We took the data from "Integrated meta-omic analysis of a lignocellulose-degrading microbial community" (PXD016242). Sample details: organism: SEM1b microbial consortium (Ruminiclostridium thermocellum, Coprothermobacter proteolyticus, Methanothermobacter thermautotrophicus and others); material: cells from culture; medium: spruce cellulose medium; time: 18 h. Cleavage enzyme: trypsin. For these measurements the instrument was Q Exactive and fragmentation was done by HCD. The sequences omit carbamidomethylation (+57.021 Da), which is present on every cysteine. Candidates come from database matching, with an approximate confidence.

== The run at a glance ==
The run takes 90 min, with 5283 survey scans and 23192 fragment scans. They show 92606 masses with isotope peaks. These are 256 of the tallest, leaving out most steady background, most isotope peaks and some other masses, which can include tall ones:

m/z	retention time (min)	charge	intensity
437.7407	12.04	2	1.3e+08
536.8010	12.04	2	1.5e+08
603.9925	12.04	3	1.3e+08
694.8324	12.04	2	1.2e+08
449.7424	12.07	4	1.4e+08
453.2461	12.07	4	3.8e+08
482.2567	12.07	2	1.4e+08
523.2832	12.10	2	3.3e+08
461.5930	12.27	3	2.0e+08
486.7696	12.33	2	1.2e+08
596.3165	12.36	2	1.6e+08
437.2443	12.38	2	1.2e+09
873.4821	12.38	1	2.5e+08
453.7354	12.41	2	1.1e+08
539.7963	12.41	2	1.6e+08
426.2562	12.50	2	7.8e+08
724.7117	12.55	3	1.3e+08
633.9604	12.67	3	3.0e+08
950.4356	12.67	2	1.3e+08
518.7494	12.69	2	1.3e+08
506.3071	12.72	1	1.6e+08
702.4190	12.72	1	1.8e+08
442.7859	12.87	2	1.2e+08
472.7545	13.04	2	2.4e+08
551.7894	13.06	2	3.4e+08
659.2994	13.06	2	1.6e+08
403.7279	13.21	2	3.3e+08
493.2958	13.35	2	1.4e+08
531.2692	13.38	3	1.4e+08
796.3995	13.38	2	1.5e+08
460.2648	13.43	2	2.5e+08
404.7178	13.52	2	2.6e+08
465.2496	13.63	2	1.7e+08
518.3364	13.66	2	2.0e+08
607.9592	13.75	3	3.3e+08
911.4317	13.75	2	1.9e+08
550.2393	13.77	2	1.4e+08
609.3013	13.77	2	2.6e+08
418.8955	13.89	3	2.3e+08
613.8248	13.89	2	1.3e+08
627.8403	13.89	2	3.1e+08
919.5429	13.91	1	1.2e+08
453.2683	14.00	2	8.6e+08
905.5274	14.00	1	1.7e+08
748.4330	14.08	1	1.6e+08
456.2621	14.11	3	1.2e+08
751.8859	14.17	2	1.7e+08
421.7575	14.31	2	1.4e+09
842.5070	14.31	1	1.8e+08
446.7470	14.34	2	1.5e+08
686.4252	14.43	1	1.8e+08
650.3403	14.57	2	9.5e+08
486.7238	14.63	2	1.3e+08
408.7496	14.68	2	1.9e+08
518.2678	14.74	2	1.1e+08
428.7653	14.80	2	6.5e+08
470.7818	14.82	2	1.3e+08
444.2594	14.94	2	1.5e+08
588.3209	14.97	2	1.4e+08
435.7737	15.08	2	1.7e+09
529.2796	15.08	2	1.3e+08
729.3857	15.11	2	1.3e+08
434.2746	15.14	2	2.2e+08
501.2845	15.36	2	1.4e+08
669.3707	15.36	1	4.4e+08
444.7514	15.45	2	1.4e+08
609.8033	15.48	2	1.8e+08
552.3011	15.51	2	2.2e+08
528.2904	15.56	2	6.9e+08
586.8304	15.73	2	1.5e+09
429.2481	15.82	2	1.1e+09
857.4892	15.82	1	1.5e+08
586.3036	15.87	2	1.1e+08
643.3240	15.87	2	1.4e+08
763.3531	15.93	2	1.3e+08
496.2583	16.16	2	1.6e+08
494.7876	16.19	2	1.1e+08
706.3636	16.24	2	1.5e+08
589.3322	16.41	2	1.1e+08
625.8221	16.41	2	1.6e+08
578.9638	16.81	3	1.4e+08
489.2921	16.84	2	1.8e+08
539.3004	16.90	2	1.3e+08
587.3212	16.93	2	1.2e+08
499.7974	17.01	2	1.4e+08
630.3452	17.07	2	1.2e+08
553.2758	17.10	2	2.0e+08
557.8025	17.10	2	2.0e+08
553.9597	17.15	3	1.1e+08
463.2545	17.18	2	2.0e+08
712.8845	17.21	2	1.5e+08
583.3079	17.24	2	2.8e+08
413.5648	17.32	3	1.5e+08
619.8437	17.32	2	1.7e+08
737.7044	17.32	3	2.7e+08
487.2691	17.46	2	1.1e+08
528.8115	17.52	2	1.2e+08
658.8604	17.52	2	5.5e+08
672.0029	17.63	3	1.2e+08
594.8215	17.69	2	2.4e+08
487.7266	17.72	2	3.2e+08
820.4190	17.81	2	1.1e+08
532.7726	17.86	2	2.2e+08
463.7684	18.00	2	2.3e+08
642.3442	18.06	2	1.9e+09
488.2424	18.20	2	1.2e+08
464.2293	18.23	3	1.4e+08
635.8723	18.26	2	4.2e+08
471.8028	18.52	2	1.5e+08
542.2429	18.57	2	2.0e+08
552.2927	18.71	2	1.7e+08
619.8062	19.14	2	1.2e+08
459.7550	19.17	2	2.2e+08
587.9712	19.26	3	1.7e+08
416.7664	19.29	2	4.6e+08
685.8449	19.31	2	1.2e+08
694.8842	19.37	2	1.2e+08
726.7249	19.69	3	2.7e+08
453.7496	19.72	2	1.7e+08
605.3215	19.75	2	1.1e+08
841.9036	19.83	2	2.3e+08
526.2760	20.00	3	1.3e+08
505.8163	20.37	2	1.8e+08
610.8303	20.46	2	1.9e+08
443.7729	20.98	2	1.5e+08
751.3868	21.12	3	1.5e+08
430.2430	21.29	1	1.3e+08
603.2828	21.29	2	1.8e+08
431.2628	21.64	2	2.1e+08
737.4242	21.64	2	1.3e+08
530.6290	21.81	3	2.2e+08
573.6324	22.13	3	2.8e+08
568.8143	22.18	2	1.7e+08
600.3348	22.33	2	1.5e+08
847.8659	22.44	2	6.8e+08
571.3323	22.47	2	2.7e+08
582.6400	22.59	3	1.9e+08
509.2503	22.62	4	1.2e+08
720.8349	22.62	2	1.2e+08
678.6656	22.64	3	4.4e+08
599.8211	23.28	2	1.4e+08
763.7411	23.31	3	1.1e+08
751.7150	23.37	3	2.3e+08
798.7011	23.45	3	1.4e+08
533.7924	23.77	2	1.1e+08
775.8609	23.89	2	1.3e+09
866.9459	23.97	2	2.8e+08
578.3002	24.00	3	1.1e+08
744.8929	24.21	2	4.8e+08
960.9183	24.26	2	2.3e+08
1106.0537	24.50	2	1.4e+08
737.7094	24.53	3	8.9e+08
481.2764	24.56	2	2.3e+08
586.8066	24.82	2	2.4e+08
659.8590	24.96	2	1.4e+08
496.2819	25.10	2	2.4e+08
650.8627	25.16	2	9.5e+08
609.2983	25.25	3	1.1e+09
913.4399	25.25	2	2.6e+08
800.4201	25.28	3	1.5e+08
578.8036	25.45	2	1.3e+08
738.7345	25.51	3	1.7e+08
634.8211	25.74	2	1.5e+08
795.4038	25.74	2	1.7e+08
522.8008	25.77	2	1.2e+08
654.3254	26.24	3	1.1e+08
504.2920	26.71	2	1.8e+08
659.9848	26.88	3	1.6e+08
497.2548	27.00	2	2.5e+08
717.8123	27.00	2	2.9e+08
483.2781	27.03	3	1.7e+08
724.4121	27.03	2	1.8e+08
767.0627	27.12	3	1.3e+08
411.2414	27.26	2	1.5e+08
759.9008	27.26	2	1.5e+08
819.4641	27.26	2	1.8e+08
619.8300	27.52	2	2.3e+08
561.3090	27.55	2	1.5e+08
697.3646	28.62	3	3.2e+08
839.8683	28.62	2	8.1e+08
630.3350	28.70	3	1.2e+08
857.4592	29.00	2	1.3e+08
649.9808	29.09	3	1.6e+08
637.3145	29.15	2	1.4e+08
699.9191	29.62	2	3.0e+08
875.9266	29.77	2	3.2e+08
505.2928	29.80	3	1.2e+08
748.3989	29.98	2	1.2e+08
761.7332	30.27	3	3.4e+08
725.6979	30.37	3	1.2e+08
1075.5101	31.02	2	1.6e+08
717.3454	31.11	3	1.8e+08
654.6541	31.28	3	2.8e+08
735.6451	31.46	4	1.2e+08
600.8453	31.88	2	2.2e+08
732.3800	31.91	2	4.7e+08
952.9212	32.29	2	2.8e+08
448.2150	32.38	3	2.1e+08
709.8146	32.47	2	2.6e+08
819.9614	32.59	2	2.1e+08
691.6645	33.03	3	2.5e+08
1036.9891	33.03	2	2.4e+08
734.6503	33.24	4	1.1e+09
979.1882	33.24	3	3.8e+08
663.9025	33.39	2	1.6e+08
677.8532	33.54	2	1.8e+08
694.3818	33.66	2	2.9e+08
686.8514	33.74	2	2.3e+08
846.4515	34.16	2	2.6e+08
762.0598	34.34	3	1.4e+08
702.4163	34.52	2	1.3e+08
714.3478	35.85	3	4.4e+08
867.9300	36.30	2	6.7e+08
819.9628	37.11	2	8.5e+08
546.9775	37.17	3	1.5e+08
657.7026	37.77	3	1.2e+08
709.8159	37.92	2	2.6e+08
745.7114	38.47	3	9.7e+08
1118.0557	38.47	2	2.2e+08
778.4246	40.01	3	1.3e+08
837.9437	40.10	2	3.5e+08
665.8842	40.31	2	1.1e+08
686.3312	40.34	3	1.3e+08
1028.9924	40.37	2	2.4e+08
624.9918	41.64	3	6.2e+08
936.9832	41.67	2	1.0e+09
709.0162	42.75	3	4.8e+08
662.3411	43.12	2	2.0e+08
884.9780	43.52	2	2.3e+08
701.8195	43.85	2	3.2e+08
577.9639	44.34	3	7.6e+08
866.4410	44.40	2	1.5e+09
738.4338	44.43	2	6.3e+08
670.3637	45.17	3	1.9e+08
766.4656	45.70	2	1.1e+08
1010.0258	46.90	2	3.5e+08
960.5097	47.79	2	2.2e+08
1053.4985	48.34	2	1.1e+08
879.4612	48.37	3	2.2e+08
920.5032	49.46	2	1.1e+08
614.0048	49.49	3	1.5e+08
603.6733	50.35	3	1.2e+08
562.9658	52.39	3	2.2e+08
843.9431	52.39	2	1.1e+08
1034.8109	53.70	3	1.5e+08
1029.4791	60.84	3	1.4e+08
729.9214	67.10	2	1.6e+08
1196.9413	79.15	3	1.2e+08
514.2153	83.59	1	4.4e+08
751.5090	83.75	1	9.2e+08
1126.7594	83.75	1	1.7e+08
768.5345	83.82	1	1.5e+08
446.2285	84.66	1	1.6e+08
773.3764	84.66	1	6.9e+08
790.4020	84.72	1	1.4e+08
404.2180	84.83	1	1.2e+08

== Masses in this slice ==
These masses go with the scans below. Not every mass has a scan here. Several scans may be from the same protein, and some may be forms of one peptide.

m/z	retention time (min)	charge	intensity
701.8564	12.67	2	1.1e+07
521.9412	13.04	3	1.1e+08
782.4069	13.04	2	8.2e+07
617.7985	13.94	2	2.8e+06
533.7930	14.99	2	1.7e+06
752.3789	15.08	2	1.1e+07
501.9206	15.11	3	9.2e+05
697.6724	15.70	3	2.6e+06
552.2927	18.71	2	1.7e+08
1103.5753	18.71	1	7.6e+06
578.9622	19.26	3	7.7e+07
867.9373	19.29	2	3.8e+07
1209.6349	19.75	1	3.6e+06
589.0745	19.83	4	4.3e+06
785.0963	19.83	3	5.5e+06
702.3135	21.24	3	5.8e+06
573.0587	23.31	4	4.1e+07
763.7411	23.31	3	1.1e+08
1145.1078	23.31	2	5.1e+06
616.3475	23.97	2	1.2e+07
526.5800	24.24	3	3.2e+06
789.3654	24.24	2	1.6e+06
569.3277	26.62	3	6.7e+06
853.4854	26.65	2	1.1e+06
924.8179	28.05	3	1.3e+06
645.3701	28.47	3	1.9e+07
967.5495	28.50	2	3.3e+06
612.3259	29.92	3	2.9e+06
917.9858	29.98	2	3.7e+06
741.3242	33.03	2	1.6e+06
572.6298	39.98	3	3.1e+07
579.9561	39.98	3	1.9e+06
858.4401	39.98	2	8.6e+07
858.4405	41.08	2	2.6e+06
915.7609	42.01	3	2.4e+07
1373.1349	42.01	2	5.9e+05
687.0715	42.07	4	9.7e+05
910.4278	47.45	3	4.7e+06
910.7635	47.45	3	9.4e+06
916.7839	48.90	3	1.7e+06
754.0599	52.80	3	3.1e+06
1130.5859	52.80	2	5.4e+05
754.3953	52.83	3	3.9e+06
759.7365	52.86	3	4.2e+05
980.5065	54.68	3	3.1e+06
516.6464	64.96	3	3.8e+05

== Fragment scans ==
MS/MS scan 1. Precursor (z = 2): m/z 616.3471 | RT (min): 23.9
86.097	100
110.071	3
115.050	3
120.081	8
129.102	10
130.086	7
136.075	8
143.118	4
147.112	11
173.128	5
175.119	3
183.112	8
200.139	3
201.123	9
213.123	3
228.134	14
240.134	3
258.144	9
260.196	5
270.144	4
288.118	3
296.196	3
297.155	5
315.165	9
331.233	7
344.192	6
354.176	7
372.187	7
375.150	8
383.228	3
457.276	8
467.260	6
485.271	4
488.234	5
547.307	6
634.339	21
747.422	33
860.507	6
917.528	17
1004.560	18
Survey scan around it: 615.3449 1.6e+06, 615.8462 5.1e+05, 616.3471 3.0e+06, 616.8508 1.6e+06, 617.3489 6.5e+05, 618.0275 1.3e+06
Candidate: KENIVTMQIR, probability 0.99
Fragment ions: 175.119 y1, 747.422 y6, 860.507 y7, 258.144 b2, 372.187 b3, 485.271 b4, 240.134 b2-H2O, 354.176 b3-H2O, 467.260 b4-H2O, 344.192 a3, 457.276 a4, 173.128 int VT-CO, 183.112 int VT-H2O, 200.139 int NI-CO, 201.123 int VT, 228.134 int NI, 86.097 imm. L/I

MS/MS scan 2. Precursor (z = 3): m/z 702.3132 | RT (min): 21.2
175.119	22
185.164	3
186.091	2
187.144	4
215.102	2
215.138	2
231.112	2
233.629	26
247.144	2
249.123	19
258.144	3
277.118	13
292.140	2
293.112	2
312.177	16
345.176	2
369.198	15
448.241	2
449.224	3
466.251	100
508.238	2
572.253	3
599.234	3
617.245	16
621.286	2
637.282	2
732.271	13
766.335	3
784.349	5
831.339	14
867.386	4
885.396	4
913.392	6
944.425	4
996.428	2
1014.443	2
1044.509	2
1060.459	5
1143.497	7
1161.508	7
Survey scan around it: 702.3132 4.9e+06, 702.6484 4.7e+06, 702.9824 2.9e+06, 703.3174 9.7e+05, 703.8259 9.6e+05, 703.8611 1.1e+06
Candidate: unknown

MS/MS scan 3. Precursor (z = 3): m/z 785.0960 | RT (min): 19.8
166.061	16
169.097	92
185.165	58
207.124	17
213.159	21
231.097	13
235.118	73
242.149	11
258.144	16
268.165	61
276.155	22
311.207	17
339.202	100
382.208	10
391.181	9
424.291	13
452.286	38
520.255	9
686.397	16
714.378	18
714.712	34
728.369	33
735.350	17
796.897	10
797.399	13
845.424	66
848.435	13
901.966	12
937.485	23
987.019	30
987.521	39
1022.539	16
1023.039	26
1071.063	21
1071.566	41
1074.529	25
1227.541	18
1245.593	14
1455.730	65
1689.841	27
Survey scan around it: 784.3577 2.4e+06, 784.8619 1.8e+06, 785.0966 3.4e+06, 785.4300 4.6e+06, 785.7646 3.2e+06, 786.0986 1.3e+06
Candidate: IVPAVAIPHPLGNPELSKEDEK, probability 0.99
Fragment ions: 276.155 y2, 391.181 y3, 735.350 y6, 848.435 y7, 1074.529 y9, 1245.593 y11, 1455.730 y13, 728.369 y13++, 796.897 y14++, 1689.841 y15, 845.424 y15++, 901.966 y16++, 937.485 y17++, 987.019 y18++, 1022.539 y19++, 1071.063 y20++, 714.378 y20+++, 213.159 b2, 258.144 y2-H2O, 185.165 a2, 169.097 int PA, 207.124 int PH-CO, 235.118 int PH, 242.149 int AVA, 268.165 int VPA, 339.202 int PAVA, 382.208 int PLGN, 452.286 int PAVAI, 714.712 y20+++ 13C, 797.399 y14++ 13C, 987.521 y18++ 13C, 1023.039 y19++ 13C, 1071.566 y20++ 13C

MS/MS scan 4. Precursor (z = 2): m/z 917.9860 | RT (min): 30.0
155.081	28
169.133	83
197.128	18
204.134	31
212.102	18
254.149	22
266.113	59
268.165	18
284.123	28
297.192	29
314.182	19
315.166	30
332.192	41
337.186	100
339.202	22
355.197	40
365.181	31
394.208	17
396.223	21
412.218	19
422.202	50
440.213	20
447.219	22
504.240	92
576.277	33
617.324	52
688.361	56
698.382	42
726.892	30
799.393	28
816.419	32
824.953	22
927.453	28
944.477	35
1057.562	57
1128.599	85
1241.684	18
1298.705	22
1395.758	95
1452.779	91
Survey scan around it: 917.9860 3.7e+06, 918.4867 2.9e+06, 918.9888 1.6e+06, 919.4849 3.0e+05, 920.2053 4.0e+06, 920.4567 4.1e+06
Candidate: EGPVGPGLALQQALGDQGK, probability 0.99
Fragment ions: 204.134 y2, 332.192 y3, 447.219 y4, 504.240 y5, 617.324 y6, 688.361 y7, 816.419 y8, 944.477 y9, 1057.562 y10, 1128.599 y11, 1241.684 y12, 1298.705 y13, 1395.758 y14, 698.382 y14++, 1452.779 y15, 726.892 y15++, 824.953 y17++, 284.123 b3, 440.213 b5, 314.182 y3-H2O, 315.166 y3-NH3, 799.393 y8-NH3, 927.453 y9-NH3, 266.113 b3-H2O, 365.181 b4-H2O, 422.202 b5-H2O, 576.277 b7-H2O, 412.218 a5, 155.081 int GP, 169.133 int PV-CO, 197.128 int PV, 212.102 int GPG, 254.149 int GPV, 268.165 int PGL, 339.202 int PGLA

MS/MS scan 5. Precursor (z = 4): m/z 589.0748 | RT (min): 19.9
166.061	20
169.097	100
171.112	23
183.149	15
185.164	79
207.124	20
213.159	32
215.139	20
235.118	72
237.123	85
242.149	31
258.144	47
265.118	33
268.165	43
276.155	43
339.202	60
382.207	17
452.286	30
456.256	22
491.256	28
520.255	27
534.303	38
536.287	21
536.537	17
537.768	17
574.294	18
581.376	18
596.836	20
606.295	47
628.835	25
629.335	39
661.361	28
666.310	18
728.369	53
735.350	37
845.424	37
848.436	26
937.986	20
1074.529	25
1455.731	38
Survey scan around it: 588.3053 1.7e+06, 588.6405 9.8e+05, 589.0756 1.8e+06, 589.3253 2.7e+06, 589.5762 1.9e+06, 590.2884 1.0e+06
Same neutral mass as scan 3, in a different charge state and at about the same time. The peaks in common include that scan's b2, y2, y6, y7, y9, y13, y13++ and y15++.
Candidate: IVPAVAIPHPLGNPELSKEDEK, probability 0.90
Fragment ions: 276.155 y2, 735.350 y6, 848.436 y7, 1074.529 y9, 537.768 y9++, 1455.731 y13, 728.369 y13++, 845.424 y15++, 213.159 b2, 258.144 y2-H2O, 185.164 a2, 242.149 int AVA, 268.165 int VPA, 339.202 int PAVA, 382.207 int PLGN, 452.286 int PAVAI

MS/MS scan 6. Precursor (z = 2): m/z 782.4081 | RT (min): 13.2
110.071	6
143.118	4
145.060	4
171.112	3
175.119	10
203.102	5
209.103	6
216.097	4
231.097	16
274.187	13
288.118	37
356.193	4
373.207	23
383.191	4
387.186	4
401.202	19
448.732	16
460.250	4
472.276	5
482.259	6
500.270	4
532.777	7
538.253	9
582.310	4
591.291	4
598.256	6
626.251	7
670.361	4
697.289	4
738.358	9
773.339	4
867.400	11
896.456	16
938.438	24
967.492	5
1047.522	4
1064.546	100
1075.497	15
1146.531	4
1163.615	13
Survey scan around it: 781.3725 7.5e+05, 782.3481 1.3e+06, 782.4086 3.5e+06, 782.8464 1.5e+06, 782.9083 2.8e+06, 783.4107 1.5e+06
Candidate: TEGIVPAPESSHAIR, probability 0.99
Fragment ions: 175.119 y1, 670.361 y6, 896.456 y8, 448.732 y8++, 967.492 y9, 1064.546 y10, 532.777 y10++, 1163.615 y11, 582.310 y11++, 231.097 b2, 288.118 b3, 401.202 b4, 500.270 b5, 1047.522 y10-NH3, 383.191 b4-H2O, 482.259 b5-H2O, 203.102 a2, 373.207 a4, 472.276 a5, 143.118 int GI-CO, 171.112 int GI, 209.103 int HA, 110.071 imm. H
Probable co-eluting peptide: SGASDAHAEFMGEVR/2 at m/z 782.35, with 145.060 b2, 216.097 b3, 274.187 y2, 460.250 y4, 591.291 y5, 626.251 b7, 697.289 b8, 738.358 y6, 867.400 y7, 938.438 y8, 1075.497 y9, 1146.531 y10

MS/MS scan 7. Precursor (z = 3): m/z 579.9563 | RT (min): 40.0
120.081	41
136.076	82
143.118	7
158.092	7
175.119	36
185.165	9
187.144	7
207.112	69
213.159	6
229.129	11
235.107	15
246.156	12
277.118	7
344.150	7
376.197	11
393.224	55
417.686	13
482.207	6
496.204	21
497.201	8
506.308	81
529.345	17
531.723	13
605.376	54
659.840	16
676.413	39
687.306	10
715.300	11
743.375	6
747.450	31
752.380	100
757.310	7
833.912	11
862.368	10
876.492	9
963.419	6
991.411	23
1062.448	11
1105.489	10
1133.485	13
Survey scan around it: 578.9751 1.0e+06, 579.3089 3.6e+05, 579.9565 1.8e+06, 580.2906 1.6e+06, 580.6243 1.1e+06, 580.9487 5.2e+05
Candidate: no peptide assigned

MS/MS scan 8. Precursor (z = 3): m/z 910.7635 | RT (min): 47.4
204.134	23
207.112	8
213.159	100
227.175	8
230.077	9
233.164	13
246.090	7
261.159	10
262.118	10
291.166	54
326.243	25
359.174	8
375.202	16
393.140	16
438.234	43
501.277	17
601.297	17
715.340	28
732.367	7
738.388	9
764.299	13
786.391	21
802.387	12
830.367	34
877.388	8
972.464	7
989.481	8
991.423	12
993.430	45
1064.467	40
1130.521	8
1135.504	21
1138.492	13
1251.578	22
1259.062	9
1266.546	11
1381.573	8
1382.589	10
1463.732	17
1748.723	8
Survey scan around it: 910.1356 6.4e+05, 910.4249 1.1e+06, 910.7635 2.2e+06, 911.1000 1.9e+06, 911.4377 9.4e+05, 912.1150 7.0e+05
Candidate: VILFNLSGHGYFDMAAYDNYFSGK isolated at M+1, probability 0.99
Fragment ions: 204.134 y2, 291.166 y3, 438.234 y4, 601.297 y5, 715.340 y6, 830.367 y7, 993.430 y8, 1064.467 y9, 1135.504 y10, 1266.546 y11, 1381.573 y12, 1748.723 y15, 1259.062 y22++, 213.159 b2, 326.243 b3, 1463.732 b13, 732.367 b13++, 227.175 int IL, 230.077 int DN, 233.164 int LF-CO, 261.159 int LF, 262.118 int FN, 375.202 int LFN, 393.140 int YDN

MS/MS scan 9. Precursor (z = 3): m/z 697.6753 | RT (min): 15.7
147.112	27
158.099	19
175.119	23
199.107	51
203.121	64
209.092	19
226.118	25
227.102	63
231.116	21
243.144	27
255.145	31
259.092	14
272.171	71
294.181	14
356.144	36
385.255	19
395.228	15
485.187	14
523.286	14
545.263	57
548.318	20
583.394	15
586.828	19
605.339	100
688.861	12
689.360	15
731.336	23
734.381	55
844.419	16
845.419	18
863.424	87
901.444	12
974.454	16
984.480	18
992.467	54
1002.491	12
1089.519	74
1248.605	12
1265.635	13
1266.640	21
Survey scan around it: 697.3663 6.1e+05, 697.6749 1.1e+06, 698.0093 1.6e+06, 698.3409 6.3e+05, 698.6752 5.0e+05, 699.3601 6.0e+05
Candidate: MVNKEEIGTPEEEGYIPR, probability 0.99
Fragment ions: 175.119 y1, 272.171 y2, 385.255 y3, 548.318 y4, 605.339 y5, 734.381 y6, 863.424 y7, 992.467 y8, 1089.519 y9, 545.263 y9++, 231.116 b2, 731.336 b6, 844.419 b7, 901.444 b8, 1002.491 b9, 255.145 y2-NH3, 845.419 y7-H2O, 974.454 y8-H2O, 984.480 b9-H2O, 203.121 a2, 199.107 int TP, 209.092 int PE-H2O, 227.102 int PE, 243.144 int NK, 259.092 int EE, 356.144 int PEE, 485.187 int PEEE

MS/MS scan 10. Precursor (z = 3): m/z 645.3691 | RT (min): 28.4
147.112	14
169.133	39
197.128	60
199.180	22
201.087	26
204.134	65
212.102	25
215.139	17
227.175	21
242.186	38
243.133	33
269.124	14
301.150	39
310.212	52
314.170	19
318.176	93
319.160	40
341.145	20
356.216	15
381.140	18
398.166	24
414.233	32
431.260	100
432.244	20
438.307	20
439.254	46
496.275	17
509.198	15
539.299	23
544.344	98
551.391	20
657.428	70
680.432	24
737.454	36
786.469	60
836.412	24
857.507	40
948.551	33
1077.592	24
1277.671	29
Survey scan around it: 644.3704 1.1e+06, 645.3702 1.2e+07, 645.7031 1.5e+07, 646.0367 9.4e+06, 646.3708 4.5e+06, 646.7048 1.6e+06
Candidate: IAHVLDISVEAELGVIAGK, probability 0.90
Fragment ions: 147.112 y1, 204.134 y2, 544.344 y6, 657.428 y7, 786.469 y8, 857.507 y9, 948.551 b9, 1077.592 b10, 539.299 b10++, 1277.671 b12, 314.170 int AEL

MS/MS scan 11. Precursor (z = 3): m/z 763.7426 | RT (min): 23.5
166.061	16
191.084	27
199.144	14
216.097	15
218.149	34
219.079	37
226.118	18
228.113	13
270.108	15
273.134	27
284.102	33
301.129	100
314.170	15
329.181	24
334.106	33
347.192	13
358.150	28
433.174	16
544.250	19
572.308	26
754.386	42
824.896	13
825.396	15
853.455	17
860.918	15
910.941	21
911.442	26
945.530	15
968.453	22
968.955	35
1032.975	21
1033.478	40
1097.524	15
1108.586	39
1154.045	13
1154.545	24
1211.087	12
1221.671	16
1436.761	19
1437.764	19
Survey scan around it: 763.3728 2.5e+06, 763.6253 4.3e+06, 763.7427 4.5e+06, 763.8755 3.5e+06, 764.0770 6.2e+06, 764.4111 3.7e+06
Candidate: YHGVSPIVSQLYEDKLIEAK, probability 0.99
Fragment ions: 218.149 y2, 347.192 y3, 945.530 y8, 1108.586 y9, 1221.671 y10, 1436.761 y12, 301.129 b2, 358.150 b3, 544.250 b5, 754.386 b7, 853.455 b8, 329.181 y3-H2O, 273.134 a2, 216.097 int SQ, 314.170 int IEA, 1437.764 y12 13C

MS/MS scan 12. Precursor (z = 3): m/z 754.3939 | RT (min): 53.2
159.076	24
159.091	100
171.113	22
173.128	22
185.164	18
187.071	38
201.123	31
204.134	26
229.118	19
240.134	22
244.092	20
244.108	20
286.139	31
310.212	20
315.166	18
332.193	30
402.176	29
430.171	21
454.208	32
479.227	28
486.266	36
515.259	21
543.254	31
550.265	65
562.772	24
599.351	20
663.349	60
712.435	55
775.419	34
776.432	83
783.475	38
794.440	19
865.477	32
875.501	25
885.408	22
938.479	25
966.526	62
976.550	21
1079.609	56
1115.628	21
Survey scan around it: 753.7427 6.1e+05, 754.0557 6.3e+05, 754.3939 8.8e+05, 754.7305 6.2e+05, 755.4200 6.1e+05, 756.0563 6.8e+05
Candidate: EGVWAGGDIVTGSATVILAMGAGK isolated at M+1, probability 0.70; or other, probability 0.30
Fragment ions: 204.134 y2, 332.193 y4, 187.071 b2, 286.139 b3, 543.254 b5, 885.408 b9, 315.166 y4-NH3, 454.208 b4-H2O, 159.076 a2, 515.259 a5, 159.091 imm. W

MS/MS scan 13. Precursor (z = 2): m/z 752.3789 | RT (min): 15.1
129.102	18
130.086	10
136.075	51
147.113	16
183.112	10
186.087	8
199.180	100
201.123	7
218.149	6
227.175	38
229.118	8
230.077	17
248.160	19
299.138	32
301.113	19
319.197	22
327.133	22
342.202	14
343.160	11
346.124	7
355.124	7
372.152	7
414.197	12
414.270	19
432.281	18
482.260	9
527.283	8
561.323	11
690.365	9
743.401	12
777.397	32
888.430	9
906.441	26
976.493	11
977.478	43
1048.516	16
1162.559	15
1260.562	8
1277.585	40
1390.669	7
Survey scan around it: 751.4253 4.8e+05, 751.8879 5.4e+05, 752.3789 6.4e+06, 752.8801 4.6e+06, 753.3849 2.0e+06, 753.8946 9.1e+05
Candidate: YYYATVGNGTPVAK, probability 0.90
Fragment ions: 147.113 y1, 218.149 y2, 414.270 y4, 743.401 y8, 327.133 b2, 129.102 y1-H2O, 130.086 y1-NH3, 201.123 y2-NH3, 299.138 a2, 136.075 imm. Y

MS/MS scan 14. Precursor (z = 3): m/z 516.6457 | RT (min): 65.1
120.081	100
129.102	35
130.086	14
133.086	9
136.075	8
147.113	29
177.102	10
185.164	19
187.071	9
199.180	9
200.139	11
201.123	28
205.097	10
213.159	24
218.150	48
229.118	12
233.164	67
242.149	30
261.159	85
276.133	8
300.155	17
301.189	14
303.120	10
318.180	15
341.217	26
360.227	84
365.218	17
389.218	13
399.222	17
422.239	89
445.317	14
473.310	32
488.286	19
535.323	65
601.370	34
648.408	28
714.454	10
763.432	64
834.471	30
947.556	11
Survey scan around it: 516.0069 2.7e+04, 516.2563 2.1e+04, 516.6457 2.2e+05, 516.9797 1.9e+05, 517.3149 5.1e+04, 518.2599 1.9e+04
Candidate: not identified

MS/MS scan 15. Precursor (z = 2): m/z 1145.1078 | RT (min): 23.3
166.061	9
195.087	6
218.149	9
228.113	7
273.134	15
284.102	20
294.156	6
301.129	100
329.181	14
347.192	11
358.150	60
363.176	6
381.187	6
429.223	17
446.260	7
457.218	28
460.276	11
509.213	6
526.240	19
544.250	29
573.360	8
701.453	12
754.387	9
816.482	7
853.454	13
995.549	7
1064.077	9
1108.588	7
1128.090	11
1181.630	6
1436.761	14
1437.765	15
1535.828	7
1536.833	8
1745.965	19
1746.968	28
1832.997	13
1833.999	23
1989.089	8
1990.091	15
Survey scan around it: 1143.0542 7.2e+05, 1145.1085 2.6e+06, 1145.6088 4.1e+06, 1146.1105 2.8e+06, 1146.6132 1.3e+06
Same neutral mass as scan 11, at another charge and at about the same time. Shared peaks include that scan's b3, b5, b7, b8, y2, y3, y9 and y12.
Candidate: YHGVSPIVSQLYEDKLIEAK, probability 0.99
Fragment ions: 218.149 y2, 347.192 y3, 460.276 y4, 573.360 y5, 701.453 y6, 816.482 y7, 1108.588 y9, 1436.761 y12, 1535.828 y13, 1745.965 y15, 1832.997 y16, 1989.089 y18, 301.129 b2, 358.150 b3, 457.218 b4, 544.250 b5, 754.387 b7, 853.454 b8, 1181.630 b11, 329.181 y3-H2O, 526.240 b5-H2O, 273.134 a2, 429.223 a4, 195.087 int HG, 294.156 int HGV, 381.187 int HGVS, 1437.765 y12 13C, 1536.833 y13 13C, 1746.968 y15 13C, 1833.999 y16 13C, 1990.091 y18 13C

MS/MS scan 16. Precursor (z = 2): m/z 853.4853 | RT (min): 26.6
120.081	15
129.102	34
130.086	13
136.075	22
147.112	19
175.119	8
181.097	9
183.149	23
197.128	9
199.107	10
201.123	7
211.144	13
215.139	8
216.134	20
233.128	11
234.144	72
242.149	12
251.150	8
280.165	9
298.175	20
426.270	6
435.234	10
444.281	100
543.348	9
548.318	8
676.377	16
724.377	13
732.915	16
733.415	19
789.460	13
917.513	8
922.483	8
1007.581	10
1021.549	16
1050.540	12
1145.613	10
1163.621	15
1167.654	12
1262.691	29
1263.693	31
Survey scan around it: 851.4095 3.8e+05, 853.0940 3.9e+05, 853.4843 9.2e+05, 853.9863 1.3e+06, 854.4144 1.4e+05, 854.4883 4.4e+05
Candidate: AGLPTVHICTIVPISK, probability 0.99
Fragment ions: 147.112 y1, 234.144 y2, 444.281 y4, 543.348 y5, 917.513 y8, 1167.654 y10, 732.915 y13++, 242.149 b3, 676.377 b7, 789.460 b8, 1050.540 b10, 1163.621 b11, 1262.691 b12, 129.102 y1-H2O, 130.086 y1-NH3, 216.134 y2-H2O, 426.270 y4-H2O, 1145.613 b11-H2O, 181.097 int PT-H2O, 183.149 int LP-CO, 197.128 int VP, 199.107 int PT, 201.123 int TV, 211.144 int LP, 215.139 int TI, 251.150 int HI, 280.165 int PTV-H2O, 298.175 int PTV, 435.234 int PTVH, 548.318 int PTVHI, 733.415 y13++ 13C, 1263.693 b12 13C

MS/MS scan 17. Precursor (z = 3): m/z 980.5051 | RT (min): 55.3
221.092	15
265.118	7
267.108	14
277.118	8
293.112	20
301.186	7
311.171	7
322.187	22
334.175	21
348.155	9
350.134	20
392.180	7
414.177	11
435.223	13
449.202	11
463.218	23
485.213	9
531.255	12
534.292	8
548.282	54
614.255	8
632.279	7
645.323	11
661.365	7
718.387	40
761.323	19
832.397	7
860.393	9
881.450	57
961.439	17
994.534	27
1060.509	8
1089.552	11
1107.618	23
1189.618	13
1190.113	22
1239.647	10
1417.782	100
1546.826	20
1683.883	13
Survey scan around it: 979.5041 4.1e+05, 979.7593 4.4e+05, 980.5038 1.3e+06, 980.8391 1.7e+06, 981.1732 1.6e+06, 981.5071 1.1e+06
Candidate: unidentified

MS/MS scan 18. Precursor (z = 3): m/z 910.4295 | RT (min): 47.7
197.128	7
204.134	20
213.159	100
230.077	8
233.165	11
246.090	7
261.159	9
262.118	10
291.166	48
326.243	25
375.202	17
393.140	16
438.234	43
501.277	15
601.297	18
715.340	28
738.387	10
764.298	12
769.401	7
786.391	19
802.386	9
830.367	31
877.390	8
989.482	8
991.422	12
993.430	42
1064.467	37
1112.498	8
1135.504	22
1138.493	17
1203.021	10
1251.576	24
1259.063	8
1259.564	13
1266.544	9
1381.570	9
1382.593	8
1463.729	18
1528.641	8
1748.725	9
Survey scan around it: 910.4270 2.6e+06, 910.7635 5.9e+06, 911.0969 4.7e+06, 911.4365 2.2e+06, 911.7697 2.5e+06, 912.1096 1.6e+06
Candidate: VILFNLSGHGYFDMAAYDNYFSGK, probability 0.99
Fragment ions: 204.134 y2, 291.166 y3, 438.234 y4, 601.297 y5, 715.340 y6, 830.367 y7, 993.430 y8, 1064.467 y9, 1135.504 y10, 1266.544 y11, 1381.570 y12, 1528.641 y13, 1748.725 y15, 1259.063 y22++, 213.159 b2, 326.243 b3, 1463.729 b13, 230.077 int DN, 233.165 int LF-CO, 261.159 int LF, 262.118 int FN, 375.202 int LFN, 393.140 int YDN, 1259.564 y22++ 13C

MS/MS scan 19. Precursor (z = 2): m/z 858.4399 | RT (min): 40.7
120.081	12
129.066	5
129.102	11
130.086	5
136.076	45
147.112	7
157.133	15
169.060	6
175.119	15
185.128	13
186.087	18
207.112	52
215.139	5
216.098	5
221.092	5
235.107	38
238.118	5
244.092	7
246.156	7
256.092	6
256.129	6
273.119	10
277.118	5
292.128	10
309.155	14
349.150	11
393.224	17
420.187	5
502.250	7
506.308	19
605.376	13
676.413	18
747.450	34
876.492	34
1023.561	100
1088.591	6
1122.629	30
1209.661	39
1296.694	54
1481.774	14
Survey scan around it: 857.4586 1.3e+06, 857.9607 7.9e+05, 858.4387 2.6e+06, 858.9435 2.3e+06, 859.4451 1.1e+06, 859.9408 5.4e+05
Candidate: AYGQSSVFEAAVIFAR, probability 0.99
Fragment ions: 175.119 y1, 246.156 y2, 393.224 y3, 506.308 y4, 605.376 y5, 676.413 y6, 747.450 y7, 876.492 y8, 1023.561 y9, 1122.629 y10, 1209.661 y11, 1296.694 y12, 1481.774 y14, 235.107 b2, 292.128 b3, 420.187 b4, 207.112 a2, 186.087 int GQ, 216.098 int QS, 221.092 int YG, 273.119 int GQS, 277.118 int FE, 349.150 int YGQ, 120.081 imm. F, 136.076 imm. Y

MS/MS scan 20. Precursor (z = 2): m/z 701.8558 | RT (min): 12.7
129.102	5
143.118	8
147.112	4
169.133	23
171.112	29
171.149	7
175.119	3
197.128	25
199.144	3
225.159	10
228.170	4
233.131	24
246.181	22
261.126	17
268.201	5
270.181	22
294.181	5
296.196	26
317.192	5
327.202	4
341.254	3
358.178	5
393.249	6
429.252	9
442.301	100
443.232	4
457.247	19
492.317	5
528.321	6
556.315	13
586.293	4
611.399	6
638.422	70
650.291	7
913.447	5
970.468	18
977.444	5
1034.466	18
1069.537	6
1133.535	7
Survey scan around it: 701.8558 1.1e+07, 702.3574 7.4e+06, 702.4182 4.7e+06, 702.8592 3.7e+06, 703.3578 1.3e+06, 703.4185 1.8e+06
Candidate: VAVVGGGNVAMDSAR, probability 0.90
Fragment ions: 175.119 y1, 650.291 y6, 977.444 y10, 1034.466 y11, 1133.535 y12, 171.112 b2, 270.181 b3, 143.118 a2

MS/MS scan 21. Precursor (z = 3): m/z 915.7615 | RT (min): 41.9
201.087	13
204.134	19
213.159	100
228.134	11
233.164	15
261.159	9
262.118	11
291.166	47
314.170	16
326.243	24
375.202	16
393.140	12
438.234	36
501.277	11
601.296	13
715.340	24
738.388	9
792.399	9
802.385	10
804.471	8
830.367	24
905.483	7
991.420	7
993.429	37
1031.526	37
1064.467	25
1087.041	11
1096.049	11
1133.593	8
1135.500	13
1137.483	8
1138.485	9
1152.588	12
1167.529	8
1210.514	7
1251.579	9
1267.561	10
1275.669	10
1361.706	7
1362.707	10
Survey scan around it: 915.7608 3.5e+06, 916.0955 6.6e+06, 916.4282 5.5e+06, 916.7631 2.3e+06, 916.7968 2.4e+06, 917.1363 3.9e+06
Compared with scan 18, the neutral mass is about 16.00 Da heavier. The peaks in common include that scan's y3, y4, y5, y6, y7, y8, y9 and y10.
Candidate: VILFNLSGHGYFDM[Oxidation]AAYDNYFSGK, probability 0.90
Fragment ions: 204.134 y2, 291.166 y3, 438.234 y4, 601.296 y5, 715.340 y6, 830.367 y7, 993.429 y8, 1064.467 y9, 1135.500 y10, 1210.514 y21++, 213.159 b2, 326.243 b3, 228.134 int NL, 233.164 int LF-CO, 261.159 int LF, 262.118 int FN, 375.202 int LFN, 393.140 int YDN

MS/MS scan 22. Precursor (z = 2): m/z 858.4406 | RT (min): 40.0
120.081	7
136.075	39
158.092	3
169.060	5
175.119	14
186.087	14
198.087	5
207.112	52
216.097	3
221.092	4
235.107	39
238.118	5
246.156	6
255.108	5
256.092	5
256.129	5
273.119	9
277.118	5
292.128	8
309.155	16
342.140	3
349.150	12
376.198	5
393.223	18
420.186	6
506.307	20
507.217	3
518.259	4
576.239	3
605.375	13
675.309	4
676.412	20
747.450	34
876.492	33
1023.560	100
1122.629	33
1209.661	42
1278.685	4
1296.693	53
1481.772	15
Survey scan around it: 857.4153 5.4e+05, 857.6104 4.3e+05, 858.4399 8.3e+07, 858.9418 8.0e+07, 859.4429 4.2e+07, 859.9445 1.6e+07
The same precursor as scan 19. Shared peaks include scan 19's y6, y7, y8, y9, y10, y11, y12 and y14.
Candidate: AYGQSSVFEAAVIFAR, probability 0.99
Fragment ions: 175.119 y1, 246.156 y2, 393.223 y3, 506.307 y4, 605.375 y5, 676.412 y6, 747.450 y7, 876.492 y8, 1023.560 y9, 1122.629 y10, 1209.661 y11, 1296.693 y12, 1481.772 y14, 235.107 b2, 292.128 b3, 420.186 b4, 507.217 b5, 158.092 y1-NH3, 376.198 y3-NH3, 1278.685 y12-H2O, 576.239 b6-H2O, 675.309 b7-H2O, 207.112 a2, 186.087 int GQ, 198.087 int QS-H2O, 216.097 int QS, 221.092 int YG, 255.108 int GQS-H2O, 273.119 int GQS, 277.118 int FE, 349.150 int YGQ, 120.081 imm. F, 136.075 imm. Y

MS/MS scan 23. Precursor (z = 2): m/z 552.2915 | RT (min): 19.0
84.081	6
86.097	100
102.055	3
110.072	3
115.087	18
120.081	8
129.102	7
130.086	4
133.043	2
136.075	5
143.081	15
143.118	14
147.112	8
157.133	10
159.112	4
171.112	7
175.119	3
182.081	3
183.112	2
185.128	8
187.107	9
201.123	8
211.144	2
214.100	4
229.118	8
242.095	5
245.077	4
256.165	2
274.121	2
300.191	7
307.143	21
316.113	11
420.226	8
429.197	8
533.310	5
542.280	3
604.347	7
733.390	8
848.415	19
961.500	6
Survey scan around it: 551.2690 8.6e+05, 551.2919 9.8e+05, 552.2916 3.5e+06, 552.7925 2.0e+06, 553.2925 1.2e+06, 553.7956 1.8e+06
Candidate: AAIDEALLCK, probability 0.99
Fragment ions: 147.112 y1, 307.143 y2, 420.226 y3, 533.310 y4, 604.347 y5, 733.390 y6, 848.415 y7, 961.500 y8, 143.081 b2, 256.165 b3, 129.102 y1-H2O, 130.086 y1-NH3, 115.087 a2, 157.133 int AI-CO, 185.128 int AI, 201.123 int ID-CO, 229.118 int ID, 245.077 int DE, 274.121 int LC, 316.113 int DEA, 429.197 int AIDE, 84.081 imm. K-NH3, 86.097 imm. L/I, 102.055 imm. E, 133.043 imm. C(cam)

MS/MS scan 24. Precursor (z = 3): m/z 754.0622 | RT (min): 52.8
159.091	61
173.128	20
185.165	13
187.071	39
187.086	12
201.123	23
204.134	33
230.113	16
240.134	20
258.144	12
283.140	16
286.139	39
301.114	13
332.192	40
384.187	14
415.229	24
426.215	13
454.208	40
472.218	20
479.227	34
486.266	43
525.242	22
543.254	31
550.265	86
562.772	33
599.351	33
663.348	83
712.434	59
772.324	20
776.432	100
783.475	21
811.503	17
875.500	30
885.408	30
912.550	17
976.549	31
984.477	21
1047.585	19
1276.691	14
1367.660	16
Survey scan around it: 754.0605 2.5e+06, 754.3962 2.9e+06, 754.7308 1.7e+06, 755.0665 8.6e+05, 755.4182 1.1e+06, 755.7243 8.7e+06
Candidate: EGVWAGGDIVTGSATVILAMGAGK, probability 0.90
Fragment ions: 204.134 y2, 332.192 y4, 1276.691 y14, 187.071 b2, 286.139 b3, 472.218 b4, 543.254 b5, 772.324 b8, 885.408 b9, 984.477 b10, 454.208 b4-H2O, 525.242 b5-H2O, 258.144 a3, 301.114 int AGGD, 159.091 imm. W

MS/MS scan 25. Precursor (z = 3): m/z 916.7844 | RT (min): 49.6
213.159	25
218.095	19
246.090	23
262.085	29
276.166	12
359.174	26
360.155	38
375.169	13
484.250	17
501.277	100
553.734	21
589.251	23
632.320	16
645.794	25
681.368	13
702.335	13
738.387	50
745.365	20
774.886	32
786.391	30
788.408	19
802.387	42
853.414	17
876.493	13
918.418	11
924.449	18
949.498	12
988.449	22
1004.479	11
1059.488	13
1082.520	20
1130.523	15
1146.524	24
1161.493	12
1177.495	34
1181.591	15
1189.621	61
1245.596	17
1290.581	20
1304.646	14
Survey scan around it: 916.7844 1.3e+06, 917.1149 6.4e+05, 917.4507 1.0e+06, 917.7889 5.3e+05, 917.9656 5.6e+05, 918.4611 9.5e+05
Candidate: unassigned

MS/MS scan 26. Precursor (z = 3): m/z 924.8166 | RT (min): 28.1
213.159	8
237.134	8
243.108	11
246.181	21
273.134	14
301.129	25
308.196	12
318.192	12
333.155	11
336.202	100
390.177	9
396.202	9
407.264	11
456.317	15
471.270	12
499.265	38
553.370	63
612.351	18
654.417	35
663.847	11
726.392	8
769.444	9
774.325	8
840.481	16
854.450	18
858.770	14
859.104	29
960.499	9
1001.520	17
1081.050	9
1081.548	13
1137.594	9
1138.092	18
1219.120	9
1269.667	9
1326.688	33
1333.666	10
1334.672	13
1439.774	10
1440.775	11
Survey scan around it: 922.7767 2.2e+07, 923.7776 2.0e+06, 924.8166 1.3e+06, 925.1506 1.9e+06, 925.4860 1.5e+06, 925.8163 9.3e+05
Candidate: VVHYINQFFGQIGGEDKADTPPLVK, probability 0.99
Fragment ions: 246.181 y2, 456.317 y4, 553.370 y5, 654.417 y6, 769.444 y7, 840.481 y8, 1269.667 y12, 1326.688 y13, 663.847 y13++, 1439.774 y14, 1081.050 y20++, 1137.594 y21++, 1219.120 y22++, 858.770 y23+++, 336.202 b3, 499.265 b4, 612.351 b5, 726.392 b6, 854.450 b7, 1001.520 b8, 1333.666 b11, 318.192 b3-H2O, 471.270 a4, 213.159 int LV, 237.134 int VH, 243.108 int NQ, 273.134 int HY-CO, 301.129 int HY, 308.196 int PPL, 333.155 int FGQ, 390.177 int NQF, 407.264 int PPLV, 859.104 y23+++ 13C, 1081.548 y20++ 13C, 1138.092 y21++ 13C, 1334.672 b11 13C, 1440.775 y14 13C

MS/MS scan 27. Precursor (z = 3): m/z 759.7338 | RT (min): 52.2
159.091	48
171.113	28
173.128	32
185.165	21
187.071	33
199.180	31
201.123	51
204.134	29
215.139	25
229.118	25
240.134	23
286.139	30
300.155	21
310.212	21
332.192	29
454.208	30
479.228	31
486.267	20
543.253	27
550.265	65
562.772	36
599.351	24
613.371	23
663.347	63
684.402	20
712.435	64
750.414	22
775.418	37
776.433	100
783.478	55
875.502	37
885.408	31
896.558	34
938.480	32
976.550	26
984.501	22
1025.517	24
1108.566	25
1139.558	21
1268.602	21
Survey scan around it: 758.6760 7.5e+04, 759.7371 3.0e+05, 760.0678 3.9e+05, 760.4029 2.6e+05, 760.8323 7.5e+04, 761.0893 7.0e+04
Candidate: EGVWAGGDIVTGSATVILAM[Oxidation]GAGK isolated at M+1, probability 0.90
Fragment ions: 204.134 y2, 332.192 y4, 479.228 y5, 550.265 y6, 663.347 y7, 776.433 y8, 875.502 y9, 976.550 y10, 187.071 b2, 286.139 b3, 543.253 b5, 885.408 b9, 486.267 y6-CH4SO, 599.351 y7-CH4SO, 712.435 y8-CH4SO, 454.208 b4-H2O, 173.128 int VT-CO, 201.123 int VT, 229.118 int DI, 159.091 imm. W

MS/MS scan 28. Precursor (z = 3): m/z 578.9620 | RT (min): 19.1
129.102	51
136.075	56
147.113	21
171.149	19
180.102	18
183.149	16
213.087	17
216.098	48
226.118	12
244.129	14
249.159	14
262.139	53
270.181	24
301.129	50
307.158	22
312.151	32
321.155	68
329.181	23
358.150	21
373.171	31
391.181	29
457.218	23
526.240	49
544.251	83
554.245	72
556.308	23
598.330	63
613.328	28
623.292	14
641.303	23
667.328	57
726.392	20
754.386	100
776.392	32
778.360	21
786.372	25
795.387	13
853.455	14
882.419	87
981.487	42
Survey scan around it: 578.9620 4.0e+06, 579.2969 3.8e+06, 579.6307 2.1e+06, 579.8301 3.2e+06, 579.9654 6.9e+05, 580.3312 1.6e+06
Relative to scan 15, this peptide measures about 554.34 Da lighter. The peaks in common include scan 15's b2, b3, b4, b5, b7 and b8. Shifted by that mass: that scan's y6 to 147.113 (y1 here), y7 to 262.139 (y2 here), y9 to 554.245 (y4 here), y12 to 882.419 (y7 here), y13 to 981.487 (y8 here).
Candidate: YHGVSPIVSQLYEDK, probability 0.99
Fragment ions: 147.113 y1, 262.139 y2, 391.181 y3, 554.245 y4, 667.328 y5, 795.387 y6, 882.419 y7, 981.487 y8, 301.129 b2, 358.150 b3, 457.218 b4, 544.251 b5, 641.303 b6, 321.155 b6++, 754.386 b7, 853.455 b8, 129.102 y1-H2O, 244.129 y2-H2O, 373.171 y3-H2O, 778.360 y6-NH3, 526.240 b5-H2O, 623.292 b6-H2O, 312.151 b6-H2O++, 786.372 b14-NH3++, 726.392 a7, 216.098 int SQ, 329.181 int SQL, 136.075 imm. Y

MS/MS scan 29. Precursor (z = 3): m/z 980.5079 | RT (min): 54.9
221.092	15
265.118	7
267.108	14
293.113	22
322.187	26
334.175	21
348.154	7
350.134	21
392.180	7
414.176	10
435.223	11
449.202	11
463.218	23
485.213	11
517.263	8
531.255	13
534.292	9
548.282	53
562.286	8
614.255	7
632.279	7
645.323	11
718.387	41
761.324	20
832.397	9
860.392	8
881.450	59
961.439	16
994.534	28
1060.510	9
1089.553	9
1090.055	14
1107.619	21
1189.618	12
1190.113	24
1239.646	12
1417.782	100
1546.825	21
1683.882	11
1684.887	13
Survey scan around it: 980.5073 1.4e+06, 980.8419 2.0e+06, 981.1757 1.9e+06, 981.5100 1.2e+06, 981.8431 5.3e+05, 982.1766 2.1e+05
Candidate: no reliable match

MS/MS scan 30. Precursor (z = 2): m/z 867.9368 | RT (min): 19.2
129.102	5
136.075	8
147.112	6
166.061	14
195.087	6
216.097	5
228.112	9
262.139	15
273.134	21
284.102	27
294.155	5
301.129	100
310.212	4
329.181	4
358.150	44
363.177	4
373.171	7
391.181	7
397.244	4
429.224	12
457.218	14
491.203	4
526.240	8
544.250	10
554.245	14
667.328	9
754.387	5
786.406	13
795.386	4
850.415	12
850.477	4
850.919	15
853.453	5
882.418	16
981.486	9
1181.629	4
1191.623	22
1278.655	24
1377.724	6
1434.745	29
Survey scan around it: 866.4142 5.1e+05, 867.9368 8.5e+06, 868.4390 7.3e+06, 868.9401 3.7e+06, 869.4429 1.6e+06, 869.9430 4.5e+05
The same neutral mass as scan 28, at another charge and at about the same time. Shared peaks include that scan's y1, y2, y3, y4, y5, y6, y7 and y8.
Candidate: YHGVSPIVSQLYEDK, probability 0.99
Fragment ions: 147.112 y1, 262.139 y2, 391.181 y3, 554.245 y4, 667.328 y5, 795.386 y6, 882.418 y7, 981.486 y8, 1191.623 y10, 1278.655 y11, 1377.724 y12, 1434.745 y13, 786.406 y14++, 301.129 b2, 358.150 b3, 457.218 b4, 544.250 b5, 754.387 b7, 853.453 b8, 1181.629 b11, 129.102 y1-H2O, 373.171 y3-H2O, 526.240 b5-H2O, 273.134 a2, 429.224 a4, 195.087 int HG, 216.097 int SQ, 294.155 int HGV, 310.212 int PIV, 329.181 int SQL, 397.244 int VSPI, 136.075 imm. Y

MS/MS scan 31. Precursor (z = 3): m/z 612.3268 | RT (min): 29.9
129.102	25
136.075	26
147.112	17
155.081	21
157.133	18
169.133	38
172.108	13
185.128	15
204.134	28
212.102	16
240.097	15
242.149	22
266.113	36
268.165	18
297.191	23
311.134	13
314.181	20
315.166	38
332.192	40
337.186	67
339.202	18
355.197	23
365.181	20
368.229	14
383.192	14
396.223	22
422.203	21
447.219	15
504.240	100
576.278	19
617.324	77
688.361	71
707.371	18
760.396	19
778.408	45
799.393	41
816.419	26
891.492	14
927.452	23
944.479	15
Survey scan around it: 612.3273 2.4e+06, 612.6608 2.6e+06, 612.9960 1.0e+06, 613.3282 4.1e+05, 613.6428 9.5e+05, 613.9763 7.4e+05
The same neutral mass as scan 4, in a different charge state and at about the same time. The peaks in common include scan 4's y2, y3, y4, y5, y6, y7, y8 and y9.
Candidate: EGPVGPGLALQQALGDQGK, probability 0.99
Fragment ions: 147.112 y1, 204.134 y2, 332.192 y3, 447.219 y4, 504.240 y5, 617.324 y6, 688.361 y7, 816.419 y8, 944.479 y9, 383.192 b4, 707.371 b8, 778.408 b9, 891.492 b10, 129.102 y1-H2O, 314.181 y3-H2O, 315.166 y3-NH3, 799.393 y8-NH3, 927.452 y9-NH3, 266.113 b3-H2O, 365.181 b4-H2O, 422.203 b5-H2O, 576.278 b7-H2O, 760.396 b9-H2O, 355.197 a4, 155.081 int GP, 157.133 int LA-CO, 185.128 int LA, 212.102 int GPG, 242.149 int LQ, 268.165 int PGL, 339.202 int PGLA

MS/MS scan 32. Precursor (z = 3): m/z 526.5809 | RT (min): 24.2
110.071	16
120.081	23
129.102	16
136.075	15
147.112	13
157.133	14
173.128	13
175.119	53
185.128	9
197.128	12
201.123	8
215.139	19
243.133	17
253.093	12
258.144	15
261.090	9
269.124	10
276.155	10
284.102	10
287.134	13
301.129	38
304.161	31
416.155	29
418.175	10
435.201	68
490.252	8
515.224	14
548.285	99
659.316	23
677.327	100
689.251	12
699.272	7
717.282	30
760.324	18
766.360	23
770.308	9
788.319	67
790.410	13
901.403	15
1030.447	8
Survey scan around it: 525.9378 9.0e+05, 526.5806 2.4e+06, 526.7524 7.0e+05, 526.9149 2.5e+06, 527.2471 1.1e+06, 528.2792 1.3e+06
Candidate: YHDVSDALELMER, probability 0.99
Fragment ions: 175.119 y1, 304.161 y2, 435.201 y3, 548.285 y4, 677.327 y5, 790.410 y6, 301.129 b2, 416.155 b3, 515.224 b4, 717.282 b6, 788.319 b7, 901.403 b8, 1030.447 b9, 287.134 y2-NH3, 418.175 y3-NH3, 659.316 y5-H2O, 699.272 b6-H2O, 770.308 b7-H2O, 760.324 a7, 157.133 int AL-CO, 185.128 int AL, 215.139 int LE-CO, 243.133 int LE, 253.093 int HD, 261.090 int ME, 110.071 imm. H, 136.075 imm. Y

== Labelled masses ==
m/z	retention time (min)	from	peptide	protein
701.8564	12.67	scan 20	VAVVGGGNVAMDSAR	sudA
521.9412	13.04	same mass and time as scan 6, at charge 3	TEGIVPAPESSHAIR	trpB
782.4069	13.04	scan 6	TEGIVPAPESSHAIR	trpB
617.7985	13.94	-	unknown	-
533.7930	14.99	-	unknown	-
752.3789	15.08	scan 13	YYYATVGNGTPVAK	Glycine reductase complex component B subunit gamma (Selenoprotein PB gamma) (B5Y746)
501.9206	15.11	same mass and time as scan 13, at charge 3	YYYATVGNGTPVAK	Glycine reductase complex component B subunit gamma (Selenoprotein PB gamma) (B5Y746)
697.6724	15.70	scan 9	MVNKEEIGTPEEEGYIPR	Glycine reductase complex component B subunit gamma (Selenoprotein PB gamma) (B5Y746)
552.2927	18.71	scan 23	AAIDEALLCK	trpB
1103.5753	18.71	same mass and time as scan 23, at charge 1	AAIDEALLCK	trpB
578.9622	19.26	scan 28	YHGVSPIVSQLYEDK	trpB
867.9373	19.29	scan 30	YHGVSPIVSQLYEDK	trpB
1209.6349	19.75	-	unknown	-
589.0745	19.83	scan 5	IVPAVAIPHPLGNPELSKEDEK	Glycine reductase complex component B subunit gamma (Selenoprotein PB gamma) (B5Y746)
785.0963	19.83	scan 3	IVPAVAIPHPLGNPELSKEDEK	Glycine reductase complex component B subunit gamma (Selenoprotein PB gamma) (B5Y746)
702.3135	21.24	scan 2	unknown	-
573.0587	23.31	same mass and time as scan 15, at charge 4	YHGVSPIVSQLYEDKLIEAK	trpB
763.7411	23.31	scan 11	YHGVSPIVSQLYEDKLIEAK	trpB
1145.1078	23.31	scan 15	YHGVSPIVSQLYEDKLIEAK	trpB
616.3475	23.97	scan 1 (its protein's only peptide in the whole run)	KENIVTMQIR	Transcobalamin-like C-terminal domain-containing protein (A0A1H2WPX6) (rests on one peptide)
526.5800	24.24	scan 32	YHDVSDALELMER	guaB
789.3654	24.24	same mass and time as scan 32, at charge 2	YHDVSDALELMER	guaB
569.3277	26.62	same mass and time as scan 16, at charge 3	AGLPTVHICTIVPISK	Glycine reductase complex component B subunit gamma (Selenoprotein PB gamma) (B5Y746)
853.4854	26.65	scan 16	AGLPTVHICTIVPISK	Glycine reductase complex component B subunit gamma (Selenoprotein PB gamma) (B5Y746)
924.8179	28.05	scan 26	VVHYINQFFGQIGGEDKADTPPLVK	Glycine reductase complex component B subunit gamma (Selenoprotein PB gamma) (B5Y746)
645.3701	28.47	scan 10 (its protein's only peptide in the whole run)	IAHVLDISVEAELGVIAGK	Fructose-bisphosphate aldolase, class II (A0A1H2TRE1) (rests on one peptide)
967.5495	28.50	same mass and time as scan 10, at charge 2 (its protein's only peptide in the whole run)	IAHVLDISVEAELGVIAGK	Fructose-bisphosphate aldolase, class II (A0A1H2TRE1) (rests on one peptide)
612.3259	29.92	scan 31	EGPVGPGLALQQALGDQGK	Glycine reductase complex component B subunit gamma (Selenoprotein PB gamma) (B5Y746)
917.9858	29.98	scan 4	EGPVGPGLALQQALGDQGK	Glycine reductase complex component B subunit gamma (Selenoprotein PB gamma) (B5Y746)
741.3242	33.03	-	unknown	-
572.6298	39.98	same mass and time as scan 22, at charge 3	AYGQSSVFEAAVIFAR	trpB
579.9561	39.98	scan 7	unknown	-
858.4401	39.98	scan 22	AYGQSSVFEAAVIFAR	trpB
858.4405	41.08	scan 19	AYGQSSVFEAAVIFAR	trpB
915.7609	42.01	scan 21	VILFNLSGHGYFDM[Oxidation]AAYDNYFSGK	trpB
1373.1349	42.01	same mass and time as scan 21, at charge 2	VILFNLSGHGYFDM[Oxidation]AAYDNYFSGK	trpB
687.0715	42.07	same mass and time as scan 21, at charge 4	VILFNLSGHGYFDM[Oxidation]AAYDNYFSGK	trpB
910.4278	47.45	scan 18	VILFNLSGHGYFDMAAYDNYFSGK	trpB
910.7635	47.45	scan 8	VILFNLSGHGYFDMAAYDNYFSGK isolated at M+1	trpB
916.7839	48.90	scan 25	unknown	-
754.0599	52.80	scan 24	EGVWAGGDIVTGSATVILAMGAGK	sudA
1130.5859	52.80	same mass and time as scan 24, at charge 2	EGVWAGGDIVTGSATVILAMGAGK	sudA
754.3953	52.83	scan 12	EGVWAGGDIVTGSATVILAMGAGK isolated at M+1 (uncertain)	sudA, if the peptide is right
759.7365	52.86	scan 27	EGVWAGGDIVTGSATVILAM[Oxidation]GAGK isolated at M+1	sudA
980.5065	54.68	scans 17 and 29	unknown	-
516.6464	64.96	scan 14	unknown	-

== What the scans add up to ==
- Scans 3, 4, 5, 9, 13, 16, 26 and 31: 6 peptides of Glycine reductase complex component B subunit gamma (Selenoprotein PB gamma) (COPRO5265_0224, B5Y746, Coprothermobacter proteolyticus). These scans cover residues 4-47, 156-173, 309-322, 365-380 and 387-408 of its 435 residues.
- Scans 6, 8, 11, 15, 18, 19, 21, 22, 23, 28 and 30: 6 peptides of Tryptophan synthase beta chain (trpB, A3DER4, Acetivibrio thermocellus). These scans cover residues 342-402 and 409-432 of its 454 residues.
- Scans 20, 24 and 27: 2 peptides of Sulfide dehydrogenase subunit alpha (sudA, F4LU48, Tepidanaerobacter acetatoxydans). These scans cover residues 285-299 and 428-451 of its 464 residues. Scan 12 may belong here too.